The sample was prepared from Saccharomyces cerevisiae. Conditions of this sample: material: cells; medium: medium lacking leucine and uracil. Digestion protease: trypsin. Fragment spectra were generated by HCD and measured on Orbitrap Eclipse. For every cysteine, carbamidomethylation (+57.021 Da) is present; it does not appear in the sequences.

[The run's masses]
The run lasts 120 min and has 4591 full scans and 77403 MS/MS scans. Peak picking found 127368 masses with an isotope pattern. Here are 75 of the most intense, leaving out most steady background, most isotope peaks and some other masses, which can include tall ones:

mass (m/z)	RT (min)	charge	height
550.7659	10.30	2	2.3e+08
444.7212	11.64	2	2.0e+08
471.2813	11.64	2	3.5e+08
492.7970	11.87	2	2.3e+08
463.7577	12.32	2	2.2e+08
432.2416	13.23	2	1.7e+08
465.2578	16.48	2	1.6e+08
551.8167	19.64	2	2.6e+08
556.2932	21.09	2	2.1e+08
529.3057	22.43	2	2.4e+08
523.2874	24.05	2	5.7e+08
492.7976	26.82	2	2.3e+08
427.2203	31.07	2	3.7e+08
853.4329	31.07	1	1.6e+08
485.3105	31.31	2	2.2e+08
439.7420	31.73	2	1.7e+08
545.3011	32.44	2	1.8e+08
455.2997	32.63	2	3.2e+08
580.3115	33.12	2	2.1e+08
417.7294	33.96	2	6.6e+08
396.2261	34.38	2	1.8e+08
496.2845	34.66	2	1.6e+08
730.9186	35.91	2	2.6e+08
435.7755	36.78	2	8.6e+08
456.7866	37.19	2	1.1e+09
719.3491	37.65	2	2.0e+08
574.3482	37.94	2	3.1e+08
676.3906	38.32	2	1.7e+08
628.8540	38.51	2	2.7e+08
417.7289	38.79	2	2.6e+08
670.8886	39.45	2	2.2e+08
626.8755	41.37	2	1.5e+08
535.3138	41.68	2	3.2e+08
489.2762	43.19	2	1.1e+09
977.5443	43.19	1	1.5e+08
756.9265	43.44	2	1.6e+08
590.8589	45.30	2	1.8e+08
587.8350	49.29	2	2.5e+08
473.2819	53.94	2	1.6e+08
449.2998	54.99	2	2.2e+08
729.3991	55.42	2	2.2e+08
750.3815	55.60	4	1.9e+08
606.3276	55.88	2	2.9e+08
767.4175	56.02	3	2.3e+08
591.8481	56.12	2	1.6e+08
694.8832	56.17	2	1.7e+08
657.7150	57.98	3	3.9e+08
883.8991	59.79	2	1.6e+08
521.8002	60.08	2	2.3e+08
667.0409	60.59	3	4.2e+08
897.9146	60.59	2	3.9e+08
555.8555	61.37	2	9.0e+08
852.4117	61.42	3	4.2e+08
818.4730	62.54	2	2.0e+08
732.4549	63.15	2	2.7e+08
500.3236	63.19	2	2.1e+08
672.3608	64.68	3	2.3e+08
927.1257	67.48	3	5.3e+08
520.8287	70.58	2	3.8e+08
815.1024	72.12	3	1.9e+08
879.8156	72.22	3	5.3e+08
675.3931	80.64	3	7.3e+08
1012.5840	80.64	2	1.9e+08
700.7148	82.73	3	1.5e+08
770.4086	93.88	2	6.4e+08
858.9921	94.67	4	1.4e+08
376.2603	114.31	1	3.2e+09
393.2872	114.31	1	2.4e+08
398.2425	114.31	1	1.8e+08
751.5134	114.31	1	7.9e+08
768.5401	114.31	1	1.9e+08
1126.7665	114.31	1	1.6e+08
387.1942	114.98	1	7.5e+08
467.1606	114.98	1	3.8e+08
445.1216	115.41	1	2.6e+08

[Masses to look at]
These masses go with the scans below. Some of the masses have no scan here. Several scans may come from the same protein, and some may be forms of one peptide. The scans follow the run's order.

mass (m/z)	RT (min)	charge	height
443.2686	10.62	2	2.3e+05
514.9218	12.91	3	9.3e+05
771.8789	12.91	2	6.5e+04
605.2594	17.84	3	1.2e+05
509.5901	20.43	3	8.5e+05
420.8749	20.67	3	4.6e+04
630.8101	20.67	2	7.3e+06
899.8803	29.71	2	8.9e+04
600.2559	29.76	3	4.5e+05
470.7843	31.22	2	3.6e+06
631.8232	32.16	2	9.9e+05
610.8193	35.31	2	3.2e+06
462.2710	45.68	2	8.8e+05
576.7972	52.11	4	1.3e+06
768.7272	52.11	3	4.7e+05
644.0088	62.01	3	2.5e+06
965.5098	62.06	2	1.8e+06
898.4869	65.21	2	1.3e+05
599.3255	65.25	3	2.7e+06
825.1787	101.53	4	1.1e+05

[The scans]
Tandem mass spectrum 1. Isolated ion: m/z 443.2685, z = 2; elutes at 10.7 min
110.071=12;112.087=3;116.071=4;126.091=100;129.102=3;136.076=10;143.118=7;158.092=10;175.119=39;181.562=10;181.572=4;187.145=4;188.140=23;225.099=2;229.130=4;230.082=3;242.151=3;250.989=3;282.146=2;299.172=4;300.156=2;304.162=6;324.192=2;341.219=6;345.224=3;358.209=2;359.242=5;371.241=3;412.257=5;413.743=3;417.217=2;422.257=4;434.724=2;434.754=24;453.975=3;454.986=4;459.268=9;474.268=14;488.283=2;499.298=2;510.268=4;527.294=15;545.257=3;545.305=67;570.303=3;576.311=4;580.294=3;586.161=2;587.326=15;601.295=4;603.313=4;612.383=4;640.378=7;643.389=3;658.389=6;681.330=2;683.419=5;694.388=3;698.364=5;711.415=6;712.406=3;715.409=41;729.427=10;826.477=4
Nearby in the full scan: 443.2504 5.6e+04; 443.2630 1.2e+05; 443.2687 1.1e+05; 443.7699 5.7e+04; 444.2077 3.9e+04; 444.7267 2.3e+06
Ranking:
  RAK[Acetyl]EIAR, probability 0.99
From: Coatomer subunit delta (RET2, P43621)
Peak identities:
112.087 imm(R-NH3)
126.091 imm(K(ac)-NH3)
143.118 imm(K(ac))
158.092 y1-NH3
175.119 y1
229.130 y2-NH3
359.242 y3
434.754 precursor-NH3(2+)
488.283 y4
499.298 a4
510.268 b4-NH3
527.294 b4
612.383 a5
640.378 b5
658.389 y5
683.419 a6
694.388 b6-NH3
711.415 b6
712.406 y6-NH3
729.427 y6

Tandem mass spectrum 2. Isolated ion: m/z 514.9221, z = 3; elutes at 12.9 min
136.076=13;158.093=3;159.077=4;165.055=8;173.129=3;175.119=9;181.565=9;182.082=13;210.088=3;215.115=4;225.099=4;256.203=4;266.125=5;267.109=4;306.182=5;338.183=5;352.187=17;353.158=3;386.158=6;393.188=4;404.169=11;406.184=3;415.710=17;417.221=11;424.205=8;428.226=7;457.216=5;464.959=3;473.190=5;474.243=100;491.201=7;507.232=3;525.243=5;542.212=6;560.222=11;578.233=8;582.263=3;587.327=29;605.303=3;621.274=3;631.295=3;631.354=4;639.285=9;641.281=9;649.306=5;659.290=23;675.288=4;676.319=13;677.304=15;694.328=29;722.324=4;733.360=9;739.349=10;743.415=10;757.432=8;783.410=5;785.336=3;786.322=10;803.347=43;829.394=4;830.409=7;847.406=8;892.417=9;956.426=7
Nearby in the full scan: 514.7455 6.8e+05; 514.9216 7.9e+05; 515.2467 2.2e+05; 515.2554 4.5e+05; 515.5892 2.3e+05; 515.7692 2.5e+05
Ranking:
  AGHSATGGM[Oxidation]K[Acetyl]LGGGAGR, probability 0.99
From: Coatomer subunit delta (RET2, P43621)
Peak identities:
158.093 y1-NH3
175.119 y1
215.115 y2-NH3
266.125 b3
353.158 b4
406.184 b5-H2O
417.221 y5
457.216 y6-NH3
474.243 y6
507.232 b6-H2O
525.243 b6
582.263 b7
587.327 y7
621.274 b8-H2O
639.285 b8
722.324 b9-CH4SO
757.432 y8
786.322 b9
956.426 b10

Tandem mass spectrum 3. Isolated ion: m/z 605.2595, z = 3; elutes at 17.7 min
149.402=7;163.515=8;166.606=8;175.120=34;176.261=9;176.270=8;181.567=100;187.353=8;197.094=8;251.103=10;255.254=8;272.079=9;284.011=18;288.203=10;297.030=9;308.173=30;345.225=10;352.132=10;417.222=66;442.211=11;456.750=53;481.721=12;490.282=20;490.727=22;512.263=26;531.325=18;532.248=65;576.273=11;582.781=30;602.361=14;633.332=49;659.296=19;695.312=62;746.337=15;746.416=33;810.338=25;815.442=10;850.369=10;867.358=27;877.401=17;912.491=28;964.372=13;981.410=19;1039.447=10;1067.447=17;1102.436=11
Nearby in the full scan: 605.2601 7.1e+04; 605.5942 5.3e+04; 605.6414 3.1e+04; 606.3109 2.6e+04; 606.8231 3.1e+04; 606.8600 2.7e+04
Ranking:
  K[Acetyl]HGFM[Oxidation]SSNGDYDGANR, probability 0.98
From: Coatomer subunit delta (RET2, P43621)
Peak identities:
175.120 y1
308.173 b2
352.132 int(GFM[Oxidation])
417.222 y4
512.263 b4
532.248 y5
659.296 b5
695.312 y6
746.337 b6
810.338 y7
867.358 y8
964.372 y9-NH3
981.410 y9
1102.436 b10-NH3

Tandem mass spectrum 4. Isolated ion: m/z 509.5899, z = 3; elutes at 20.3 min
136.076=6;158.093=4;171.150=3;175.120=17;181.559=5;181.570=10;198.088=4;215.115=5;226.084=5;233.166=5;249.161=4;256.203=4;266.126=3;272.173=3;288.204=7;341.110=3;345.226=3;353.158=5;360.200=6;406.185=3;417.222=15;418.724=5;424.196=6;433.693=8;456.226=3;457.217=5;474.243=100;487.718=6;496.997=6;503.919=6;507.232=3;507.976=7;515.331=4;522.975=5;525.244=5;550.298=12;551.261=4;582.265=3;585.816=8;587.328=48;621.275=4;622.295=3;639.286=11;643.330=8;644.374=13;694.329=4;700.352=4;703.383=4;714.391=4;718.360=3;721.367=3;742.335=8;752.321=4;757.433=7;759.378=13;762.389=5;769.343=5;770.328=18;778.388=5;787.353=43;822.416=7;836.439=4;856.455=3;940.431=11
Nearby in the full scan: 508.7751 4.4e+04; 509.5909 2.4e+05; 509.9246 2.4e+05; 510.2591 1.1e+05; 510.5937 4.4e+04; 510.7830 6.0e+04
Against scan 2, this peptide measures about 16.00 Da lighter. Recurring here: scan 2's b6, b7, b8, y1, y5, y6, y7 and y8. Shifted by that mass: that scan's b9 to 770.328, b10 to 940.431.
Ranking:
  AGHSATGGMK[Acetyl]LGGGAGR, probability 0.99
From: Coatomer subunit delta (RET2, P43621)
Peak identities:
158.093 y1-NH3
175.120 y1
215.115 y2-NH3
266.126 b3
353.158 b4
360.200 y4
406.185 b5-H2O
417.222 y5
424.196 b5
457.217 y6-NH3
474.243 y6
503.919 precursor-NH3(3+)
507.232 b6-H2O
525.244 b6
582.265 b7
587.328 y7
621.275 b8-H2O
639.286 b8
742.335 a9
752.321 b9-H2O
757.433 y8
770.328 b9
940.431 b10

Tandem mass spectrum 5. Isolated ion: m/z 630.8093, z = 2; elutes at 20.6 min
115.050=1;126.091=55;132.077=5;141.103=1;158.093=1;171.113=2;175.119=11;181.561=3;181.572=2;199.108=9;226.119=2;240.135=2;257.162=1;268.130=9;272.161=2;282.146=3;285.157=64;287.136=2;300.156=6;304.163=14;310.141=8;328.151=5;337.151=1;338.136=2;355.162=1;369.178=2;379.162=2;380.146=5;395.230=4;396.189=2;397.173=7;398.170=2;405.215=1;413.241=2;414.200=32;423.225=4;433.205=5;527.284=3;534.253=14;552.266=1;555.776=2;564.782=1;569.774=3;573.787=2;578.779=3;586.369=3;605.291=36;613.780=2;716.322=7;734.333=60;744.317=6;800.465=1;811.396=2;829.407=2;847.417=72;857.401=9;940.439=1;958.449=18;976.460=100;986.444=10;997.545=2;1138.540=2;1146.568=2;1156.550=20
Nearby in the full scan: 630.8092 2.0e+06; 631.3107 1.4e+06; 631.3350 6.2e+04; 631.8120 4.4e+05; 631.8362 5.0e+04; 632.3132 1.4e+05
Ranking:
  NK[Acetyl]EIEATEER, probability 0.99
From: Coatomer subunit delta (RET2, P43621)
Peak identities:
126.091 imm(K(ac)-NH3)
158.093 y1-NH3
175.119 y1
257.162 a2
268.130 b2-NH3
272.161 int(K[Acetyl]E-CO)
282.146 int(K[Acetyl]E-H2O)
285.157 b2
287.136 y2-NH3
300.156 int(K[Acetyl]E)
304.163 y2
395.230 int(K[Acetyl]EI-H2O)
396.189 b3-H2O
397.173 b3-NH3
413.241 int(K[Acetyl]EI)
414.200 b3
433.205 y3
527.284 b4
534.253 y4
564.782 y9-H2O(2+)
573.787 y9(2+)
605.291 y5
716.322 y6-H2O
734.333 y6
829.407 y7-H2O
847.417 y7
958.449 y8-H2O
976.460 y8
1146.568 y9

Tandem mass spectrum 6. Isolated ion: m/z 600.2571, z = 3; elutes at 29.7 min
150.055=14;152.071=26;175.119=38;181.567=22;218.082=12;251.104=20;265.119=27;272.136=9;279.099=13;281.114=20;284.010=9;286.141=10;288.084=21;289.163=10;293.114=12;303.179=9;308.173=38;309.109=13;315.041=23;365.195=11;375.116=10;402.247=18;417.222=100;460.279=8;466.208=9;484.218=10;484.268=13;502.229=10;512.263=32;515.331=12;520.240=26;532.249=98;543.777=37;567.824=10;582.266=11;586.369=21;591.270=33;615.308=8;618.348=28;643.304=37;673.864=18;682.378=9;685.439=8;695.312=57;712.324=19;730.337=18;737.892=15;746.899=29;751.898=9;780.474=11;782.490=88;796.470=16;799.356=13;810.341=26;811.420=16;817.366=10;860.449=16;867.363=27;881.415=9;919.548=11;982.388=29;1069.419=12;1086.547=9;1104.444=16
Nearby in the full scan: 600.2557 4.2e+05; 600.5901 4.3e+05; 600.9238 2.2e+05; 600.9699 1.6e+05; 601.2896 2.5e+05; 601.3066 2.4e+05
Against scan 3, the neutral mass is about 15.01 Da lighter. Shared peaks include that scan's b2, b4, y1, y4, y5, y6, y7 and y8.
Ranking:
  K[Acetyl]HGFMSSN[Deamidated]GDYDGANR, probability 0.90
From: Coatomer subunit delta (RET2, P43621)
Peak identities:
175.119 y1
251.104 int(DY-CO)
272.136 y2-NH3
279.099 int(DY)
288.084 int(N[Deamidated]GD)
289.163 y2
308.173 b2
365.195 b3
375.116 int(SN[Deamidated]GD)
417.222 y4
484.268 a4
512.263 b4
532.249 y5
615.308 a5
643.304 b5
695.312 y6
712.324 b6-H2O
730.337 b6
799.356 b7-H2O
810.341 y7
817.366 b7
867.363 y8
982.388 y9
1069.419 y10
1104.444 b10

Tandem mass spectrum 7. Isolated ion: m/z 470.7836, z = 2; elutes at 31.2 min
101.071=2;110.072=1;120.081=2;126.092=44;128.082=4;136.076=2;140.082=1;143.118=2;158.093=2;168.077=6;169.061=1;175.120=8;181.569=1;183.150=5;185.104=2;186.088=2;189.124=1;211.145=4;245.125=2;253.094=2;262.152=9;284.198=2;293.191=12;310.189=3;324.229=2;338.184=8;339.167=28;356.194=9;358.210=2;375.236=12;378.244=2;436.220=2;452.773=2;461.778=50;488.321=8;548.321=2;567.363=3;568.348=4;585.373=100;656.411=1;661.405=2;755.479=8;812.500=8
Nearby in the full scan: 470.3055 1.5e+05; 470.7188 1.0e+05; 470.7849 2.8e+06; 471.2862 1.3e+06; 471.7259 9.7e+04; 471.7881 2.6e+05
Ranking:
  QGK[Acetyl]PLLSR, probability 0.85
  QGK[Acetyl]PLISR, probability 0.10
From: Coatomer subunit delta (RET2, P43621) (or a close relative)
Peak identities, assuming the first:
101.071 a1
126.092 imm(K(ac)-NH3)
143.118 imm(K(ac))
158.093 a2
168.077 b2-H2O
169.061 b2-NH3
175.120 y1
183.150 int(PL-CO)
186.088 b2
211.145 int(PL)
245.125 y2-NH3
262.152 y2
293.191 y5(2+)
324.229 int(PLL)
338.184 b3-H2O
339.167 b3-NH3
356.194 b3
358.210 y3-NH3
375.236 y3
378.244 y6(2+)
436.220 b4-NH3
461.778 precursor-H2O(2+)
488.321 y4
548.321 b5-H2O
567.363 y5-H2O
568.348 y5-NH3
585.373 y5
661.405 b6-H2O
755.479 y6
812.500 y7

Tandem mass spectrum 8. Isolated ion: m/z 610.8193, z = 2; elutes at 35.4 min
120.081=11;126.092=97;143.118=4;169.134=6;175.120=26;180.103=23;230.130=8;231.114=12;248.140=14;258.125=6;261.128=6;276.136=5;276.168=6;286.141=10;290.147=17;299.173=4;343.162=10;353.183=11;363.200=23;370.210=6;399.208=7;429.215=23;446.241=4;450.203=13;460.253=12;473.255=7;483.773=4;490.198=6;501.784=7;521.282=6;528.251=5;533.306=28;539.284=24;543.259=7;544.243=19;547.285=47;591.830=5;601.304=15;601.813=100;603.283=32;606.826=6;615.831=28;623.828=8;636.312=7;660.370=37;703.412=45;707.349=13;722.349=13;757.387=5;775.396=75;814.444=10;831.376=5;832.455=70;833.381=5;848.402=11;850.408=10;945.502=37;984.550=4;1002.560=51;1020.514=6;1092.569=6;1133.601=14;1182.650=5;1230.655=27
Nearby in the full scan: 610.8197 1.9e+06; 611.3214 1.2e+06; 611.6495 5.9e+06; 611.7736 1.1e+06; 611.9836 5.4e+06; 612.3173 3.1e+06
Ranking:
  QFK[Acetyl]DLSK[Acetyl]DR, probability 0.90
From: Coatomer subunit delta (RET2, P43621)
Peak identities:
120.081 imm(F)
126.092 imm(K(ac)-NH3)
143.118 imm(K(ac))
175.120 y1
248.140 a2
258.125 b2-H2O
276.136 b2
290.147 y2
429.215 b3-NH3
446.241 b3
460.253 y3
473.255 y7(2+)
543.259 b4-H2O
544.243 b4-NH3
547.285 y4
601.813 precursor-H2O(2+)
660.370 y5
757.387 y6-H2O
775.396 y6
945.502 y7
1092.569 y8

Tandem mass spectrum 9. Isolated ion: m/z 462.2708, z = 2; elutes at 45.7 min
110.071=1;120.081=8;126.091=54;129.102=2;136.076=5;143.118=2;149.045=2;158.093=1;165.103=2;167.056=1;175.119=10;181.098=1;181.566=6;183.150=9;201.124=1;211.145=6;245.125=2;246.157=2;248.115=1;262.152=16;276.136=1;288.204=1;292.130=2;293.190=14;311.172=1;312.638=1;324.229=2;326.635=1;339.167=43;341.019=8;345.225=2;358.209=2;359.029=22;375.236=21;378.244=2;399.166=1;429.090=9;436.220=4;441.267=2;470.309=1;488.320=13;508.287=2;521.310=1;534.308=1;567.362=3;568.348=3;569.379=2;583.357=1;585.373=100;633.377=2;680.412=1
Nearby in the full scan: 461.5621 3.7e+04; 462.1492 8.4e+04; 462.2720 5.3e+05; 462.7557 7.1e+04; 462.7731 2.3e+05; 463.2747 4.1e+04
Relative to scan 7, this peptide measures about 17.03 Da lighter. Recurring here: that scan's y1, y2, y3, y4, y5, y5(2+) and y6(2+). Moved by the same mass: that scan's b3 to 339.167.
Ranking:
  [Gln->pyro-Glu]-QGK[Acetyl]PLLSR, probability 0.85
  [Gln->pyro-Glu]-QGK[Acetyl]PLISR, probability 0.10
From: Coatomer subunit delta (RET2, P43621) (or a close relative)
Peak identities, assuming the first:
126.091 imm(K(ac)-NH3)
143.118 imm(K(ac))
158.093 y1-NH3
175.119 y1
183.150 int(PL-CO)
201.124 int(LS)
211.145 int(PL)
245.125 y2-NH3
262.152 y2
293.190 y5(2+)
311.172 a3
324.229 int(PLL)
339.167 b3
358.209 y3-NH3
375.236 y3
378.244 y6(2+)
436.220 b4
470.309 y4-H2O
488.320 y4
567.362 y5-H2O
568.348 y5-NH3
585.373 y5

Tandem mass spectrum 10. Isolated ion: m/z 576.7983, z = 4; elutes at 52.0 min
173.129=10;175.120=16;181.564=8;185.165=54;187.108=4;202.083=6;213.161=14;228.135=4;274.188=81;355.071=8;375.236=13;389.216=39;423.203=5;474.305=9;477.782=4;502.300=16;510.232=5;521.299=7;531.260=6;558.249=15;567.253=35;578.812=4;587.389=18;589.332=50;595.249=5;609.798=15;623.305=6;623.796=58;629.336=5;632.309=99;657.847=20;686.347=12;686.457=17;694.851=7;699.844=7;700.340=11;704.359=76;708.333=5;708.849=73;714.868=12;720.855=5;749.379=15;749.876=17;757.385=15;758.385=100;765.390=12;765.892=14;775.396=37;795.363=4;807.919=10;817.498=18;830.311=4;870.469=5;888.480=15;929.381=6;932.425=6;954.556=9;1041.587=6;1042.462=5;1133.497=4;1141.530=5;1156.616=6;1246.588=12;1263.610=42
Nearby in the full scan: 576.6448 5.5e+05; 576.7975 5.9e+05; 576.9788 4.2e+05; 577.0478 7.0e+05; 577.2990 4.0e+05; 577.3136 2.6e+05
Ranking:
  INDHDLSHSNLK[Acetyl]LADSIDVR, probability 0.99
From: Coatomer subunit delta (RET2, P43621)
Peak identities:
175.120 y1
202.083 int(SN)
228.135 b2
274.188 y2
389.216 y3
502.300 y4
510.232 b9(2+)
558.249 b10-H2O(2+)
567.253 b10(2+)
589.332 y5
595.249 b5
623.796 b11(2+)
686.347 y6-H2O
699.844 b12-H2O(2+)
700.340 b12-NH3(2+)
704.359 y6
708.333 b6
708.849 b12(2+)
757.385 y7-H2O
765.390 b13(2+)
765.892 b13(2+) iso1
775.396 y7
795.363 b7
870.469 y8-H2O
888.480 y8
932.425 b8
1133.497 b10
1246.588 b11

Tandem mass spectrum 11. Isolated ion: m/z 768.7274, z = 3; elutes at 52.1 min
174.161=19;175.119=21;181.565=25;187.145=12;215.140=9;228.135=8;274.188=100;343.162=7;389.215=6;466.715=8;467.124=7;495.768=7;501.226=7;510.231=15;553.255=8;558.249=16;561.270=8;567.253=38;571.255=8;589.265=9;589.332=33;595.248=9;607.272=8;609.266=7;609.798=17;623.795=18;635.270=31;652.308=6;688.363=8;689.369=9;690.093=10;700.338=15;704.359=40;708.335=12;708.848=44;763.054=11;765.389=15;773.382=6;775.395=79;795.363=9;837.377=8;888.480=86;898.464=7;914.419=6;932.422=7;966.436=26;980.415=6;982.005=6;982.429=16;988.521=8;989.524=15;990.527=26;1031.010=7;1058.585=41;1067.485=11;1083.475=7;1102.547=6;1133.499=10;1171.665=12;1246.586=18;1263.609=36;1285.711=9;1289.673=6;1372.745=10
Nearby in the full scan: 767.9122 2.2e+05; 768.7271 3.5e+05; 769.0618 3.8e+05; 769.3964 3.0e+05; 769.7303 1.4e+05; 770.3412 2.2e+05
The same neutral mass as scan 10, in a different charge state and at about the same time. Shared peaks include that scan's b13(2+), y1, y2, y3, y5, y6, y7 and y8.
Ranking:
  INDHDLSHSNLK[Acetyl]LADSIDVR, probability 0.99
From: Coatomer subunit delta (RET2, P43621)
Peak identities:
175.119 y1
228.135 b2
274.188 y2
343.162 b3
389.215 y3
466.715 b8(2+)
501.226 b9-H2O(2+)
510.231 b9(2+)
558.249 b10-H2O(2+)
567.253 b10(2+)
589.332 y5
595.248 b5
623.795 b11(2+)
700.338 b12-NH3(2+)
704.359 y6
708.335 b6
708.848 b12(2+)
763.054 precursor-NH3(3+)
765.389 b13(2+)
775.395 y7
795.363 b7
888.480 y8
914.419 b8-H2O
932.422 b8
1058.585 y9
1133.499 b10
1171.665 y10
1246.586 b11
1285.711 y11
1372.745 y12

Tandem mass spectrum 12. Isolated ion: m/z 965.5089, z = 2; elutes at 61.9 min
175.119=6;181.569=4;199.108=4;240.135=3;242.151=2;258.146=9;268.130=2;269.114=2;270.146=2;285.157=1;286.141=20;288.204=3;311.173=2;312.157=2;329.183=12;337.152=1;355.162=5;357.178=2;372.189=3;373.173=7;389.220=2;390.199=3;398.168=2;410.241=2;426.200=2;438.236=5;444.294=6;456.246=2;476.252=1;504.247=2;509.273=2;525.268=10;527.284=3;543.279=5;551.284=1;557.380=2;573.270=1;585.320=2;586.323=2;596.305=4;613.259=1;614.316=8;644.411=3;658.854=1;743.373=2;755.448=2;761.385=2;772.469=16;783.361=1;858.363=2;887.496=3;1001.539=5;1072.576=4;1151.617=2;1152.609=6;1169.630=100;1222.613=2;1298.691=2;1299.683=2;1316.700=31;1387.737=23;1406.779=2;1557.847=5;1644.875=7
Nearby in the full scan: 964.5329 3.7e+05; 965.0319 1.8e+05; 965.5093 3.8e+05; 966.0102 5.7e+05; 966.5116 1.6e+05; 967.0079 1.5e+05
Ranking:
  DK[Acetyl]SK[Acetyl]AFPANDQSLGVLR, probability 0.90
From: Coatomer subunit delta (RET2, P43621)
Peak identities:
175.119 y1
242.151 int(K[Acetyl]A)
258.146 a2
268.130 b2-H2O
269.114 b2-NH3
286.141 b2
288.204 y2
311.173 int(SK[Acetyl]A-H2O)
329.183 int(SK[Acetyl]A)
355.162 b3-H2O
373.173 b3
389.220 int(K[Acetyl]AF)
398.168 int(PAND)
444.294 y4
476.252 int(SK[Acetyl]AF)
525.268 b4-H2O
543.279 b4
557.380 y5
585.320 y11(2+)
586.323 a5
596.305 b5-H2O
613.259 int(PANDQS)
614.316 b5
644.411 y6
658.854 y12(2+)
743.373 b6-H2O
755.448 y7-NH3
761.385 b6
772.469 y7
887.496 y8
1001.539 y9
1072.576 y10
1151.617 y11-H2O
1152.609 y11-NH3
1169.630 y11
1298.691 y12-H2O
1299.683 y12-NH3
1316.700 y12
1387.737 y13
1557.847 y14
1644.875 y15

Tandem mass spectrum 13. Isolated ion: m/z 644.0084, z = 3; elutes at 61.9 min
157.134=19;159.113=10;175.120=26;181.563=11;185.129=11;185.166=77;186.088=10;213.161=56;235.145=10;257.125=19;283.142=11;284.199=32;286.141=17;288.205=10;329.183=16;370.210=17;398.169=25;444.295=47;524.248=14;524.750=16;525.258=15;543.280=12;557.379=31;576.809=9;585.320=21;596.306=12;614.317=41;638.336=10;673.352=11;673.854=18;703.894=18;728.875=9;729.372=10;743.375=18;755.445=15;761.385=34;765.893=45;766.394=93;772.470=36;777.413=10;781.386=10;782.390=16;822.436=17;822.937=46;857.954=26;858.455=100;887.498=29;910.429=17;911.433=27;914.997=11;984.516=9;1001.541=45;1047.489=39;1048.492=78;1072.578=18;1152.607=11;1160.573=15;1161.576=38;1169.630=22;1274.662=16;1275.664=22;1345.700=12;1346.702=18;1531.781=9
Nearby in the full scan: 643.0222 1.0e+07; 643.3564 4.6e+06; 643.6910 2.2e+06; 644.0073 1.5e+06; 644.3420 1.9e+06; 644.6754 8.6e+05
The same neutral mass as scan 12, at another charge and at about the same time. The peaks in common include scan 12's y4, y5, y7, y8, y9, y10, y11 and y11(2+).
Ranking:
  DK[Acetyl]SK[Acetyl]AFPANDQSLGVLR, probability 0.90
From: Coatomer subunit delta (RET2, P43621)
Peak identities:
175.120 y1
283.142 int(PAN)
286.141 b2
288.205 y2
329.183 int(SK[Acetyl]A)
398.169 int(PAND)
444.295 y4
543.280 b4
557.379 y5
576.809 y11-NH3(2+)
585.320 y11(2+)
596.306 b5-H2O
614.317 b5
638.336 precursor-NH3(3+)
743.375 b6-H2O
755.445 y7-NH3
761.385 b6
772.470 y7
822.937 y15(2+)
887.498 y8
984.516 y9-NH3
1001.541 y9
1072.578 y10
1152.607 y11-NH3
1169.630 y11

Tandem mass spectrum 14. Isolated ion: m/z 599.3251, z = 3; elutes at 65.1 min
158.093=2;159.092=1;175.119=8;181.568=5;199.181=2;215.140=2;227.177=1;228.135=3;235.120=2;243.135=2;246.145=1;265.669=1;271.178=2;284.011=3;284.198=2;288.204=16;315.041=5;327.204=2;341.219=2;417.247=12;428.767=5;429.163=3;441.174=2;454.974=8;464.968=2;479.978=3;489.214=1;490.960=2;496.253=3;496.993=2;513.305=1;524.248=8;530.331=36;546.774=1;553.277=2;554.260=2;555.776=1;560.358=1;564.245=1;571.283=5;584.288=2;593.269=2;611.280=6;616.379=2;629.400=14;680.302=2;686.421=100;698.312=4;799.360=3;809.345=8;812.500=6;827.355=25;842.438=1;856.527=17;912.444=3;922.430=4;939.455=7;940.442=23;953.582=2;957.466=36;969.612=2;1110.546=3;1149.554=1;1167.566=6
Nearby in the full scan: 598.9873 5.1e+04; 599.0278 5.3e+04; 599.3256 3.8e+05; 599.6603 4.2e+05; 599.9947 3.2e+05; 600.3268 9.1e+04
Ranking:
  DGTIHSSELK[Acetyl]GVLELR, probability 0.99
From: Coatomer subunit delta (RET2, P43621)
Peak identities:
158.093 y1-NH3
175.119 y1
215.140 int(TI)
228.135 int(K[Acetyl]G)
243.135 int(EL)
265.669 y4(2+)
271.178 y2-NH3
284.198 int(LK[Acetyl])
288.204 y2
327.204 int(K[Acetyl]GV)
341.219 int(LK[Acetyl]G)
417.247 y3
428.767 y7(2+)
441.174 int(HSSE)
496.253 a5
513.305 y4-NH3
524.248 b5
530.331 y4
546.774 b10-H2O(2+)
555.776 b10(2+)
584.288 b11(2+)
593.269 b6-H2O
611.280 b6
629.400 y5
680.302 b7-H2O
686.421 y6
698.312 b7
799.360 a8
809.345 b8-H2O
827.355 b8
856.527 y7
912.444 a9
922.430 b9-H2O
940.442 b9
969.612 y8
1110.546 b10
1149.554 b11-H2O
1167.566 b11

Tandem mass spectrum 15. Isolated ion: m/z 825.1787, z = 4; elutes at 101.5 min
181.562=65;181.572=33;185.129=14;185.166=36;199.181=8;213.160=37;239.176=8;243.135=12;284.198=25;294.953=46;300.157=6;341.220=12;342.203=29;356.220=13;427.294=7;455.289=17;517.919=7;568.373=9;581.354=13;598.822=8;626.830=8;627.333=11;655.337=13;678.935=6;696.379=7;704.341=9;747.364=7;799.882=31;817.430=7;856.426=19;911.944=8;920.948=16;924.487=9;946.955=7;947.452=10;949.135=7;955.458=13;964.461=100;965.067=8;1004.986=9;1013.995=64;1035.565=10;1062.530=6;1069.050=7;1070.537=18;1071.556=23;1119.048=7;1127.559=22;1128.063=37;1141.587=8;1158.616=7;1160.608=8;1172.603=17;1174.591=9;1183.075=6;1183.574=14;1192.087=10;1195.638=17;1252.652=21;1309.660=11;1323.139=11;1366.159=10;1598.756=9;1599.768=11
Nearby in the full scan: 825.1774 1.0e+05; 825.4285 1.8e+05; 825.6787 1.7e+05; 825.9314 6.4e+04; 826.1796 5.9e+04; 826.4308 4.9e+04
Ranking:
  VLELLSNFQNLVSEISSDHTFVEDK[Acetyl]HVR, probability 0.99
From: Coatomer subunit delta (RET2, P43621)
Peak identities:
185.166 a2
213.160 b2
243.135 int(LE)
342.203 b3
356.220 int(LEL)
427.294 a4
455.289 b4
568.373 b5
581.354 y4
655.337 y10(2+)
696.379 y5
704.341 y11-NH3(2+)
747.364 y12-H2O(2+)
799.882 y13(2+)
856.426 y14(2+)
911.944 y15-H2O(2+)
920.948 y15(2+)
924.487 y7
955.458 y16-H2O(2+)
964.461 y16(2+)
1004.986 y17-H2O(2+)
1013.995 y17(2+)
1070.537 y18(2+)
1071.556 y8
1119.048 y19-NH3(2+)
1127.559 y19(2+)
1128.063 y19(2+) iso1
1141.587 b10-NH3
1158.616 b10
1172.603 y9
1183.075 y20-NH3(2+)
1183.574 y20-NH3(2+) iso1
1309.660 y10
1598.756 y13
1599.768 y13 iso1

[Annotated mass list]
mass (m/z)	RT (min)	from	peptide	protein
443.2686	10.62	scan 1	RAK[Acetyl]EIAR	RET2
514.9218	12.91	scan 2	AGHSATGGM[Oxidation]K[Acetyl]LGGGAGR	RET2
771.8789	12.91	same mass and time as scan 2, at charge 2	AGHSATGGM[Oxidation]K[Acetyl]LGGGAGR	RET2
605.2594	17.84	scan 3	K[Acetyl]HGFM[Oxidation]SSNGDYDGANR	RET2
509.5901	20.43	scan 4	AGHSATGGMK[Acetyl]LGGGAGR	RET2
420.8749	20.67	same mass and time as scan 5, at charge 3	NK[Acetyl]EIEATEER	RET2
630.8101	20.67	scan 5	NK[Acetyl]EIEATEER	RET2
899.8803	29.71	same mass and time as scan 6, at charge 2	K[Acetyl]HGFMSSN[Deamidated]GDYDGANR	RET2
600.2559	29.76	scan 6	K[Acetyl]HGFMSSN[Deamidated]GDYDGANR	RET2
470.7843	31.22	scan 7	QGK[Acetyl]PLLSR	RET2 (or a close relative)
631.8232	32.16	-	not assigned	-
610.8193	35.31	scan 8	QFK[Acetyl]DLSK[Acetyl]DR	RET2
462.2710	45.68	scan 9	[Gln->pyro-Glu]-QGK[Acetyl]PLLSR	RET2 (or a close relative)
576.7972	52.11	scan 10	INDHDLSHSNLK[Acetyl]LADSIDVR	RET2
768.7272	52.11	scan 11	INDHDLSHSNLK[Acetyl]LADSIDVR	RET2
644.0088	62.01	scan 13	DK[Acetyl]SK[Acetyl]AFPANDQSLGVLR	RET2
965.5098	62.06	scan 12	DK[Acetyl]SK[Acetyl]AFPANDQSLGVLR	RET2
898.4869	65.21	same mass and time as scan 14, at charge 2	DGTIHSSELK[Acetyl]GVLELR	RET2
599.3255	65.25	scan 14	DGTIHSSELK[Acetyl]GVLELR	RET2
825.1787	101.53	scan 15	VLELLSNFQNLVSEISSDHTFVEDK[Acetyl]HVR	RET2

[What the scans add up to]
- Scans 1, 2, 3, 4, 5, 6, 7, 8, 9, 10, 11, 12, 13, 14 and 15: 10 peptides of Coatomer subunit delta (RET2, P43621). These scans cover residues 12-56, 152-161, 164-170, 176-191, 243-259, 306-341 and 368-384 of its 546 residues. 1 of the peptides could also come from a close relative.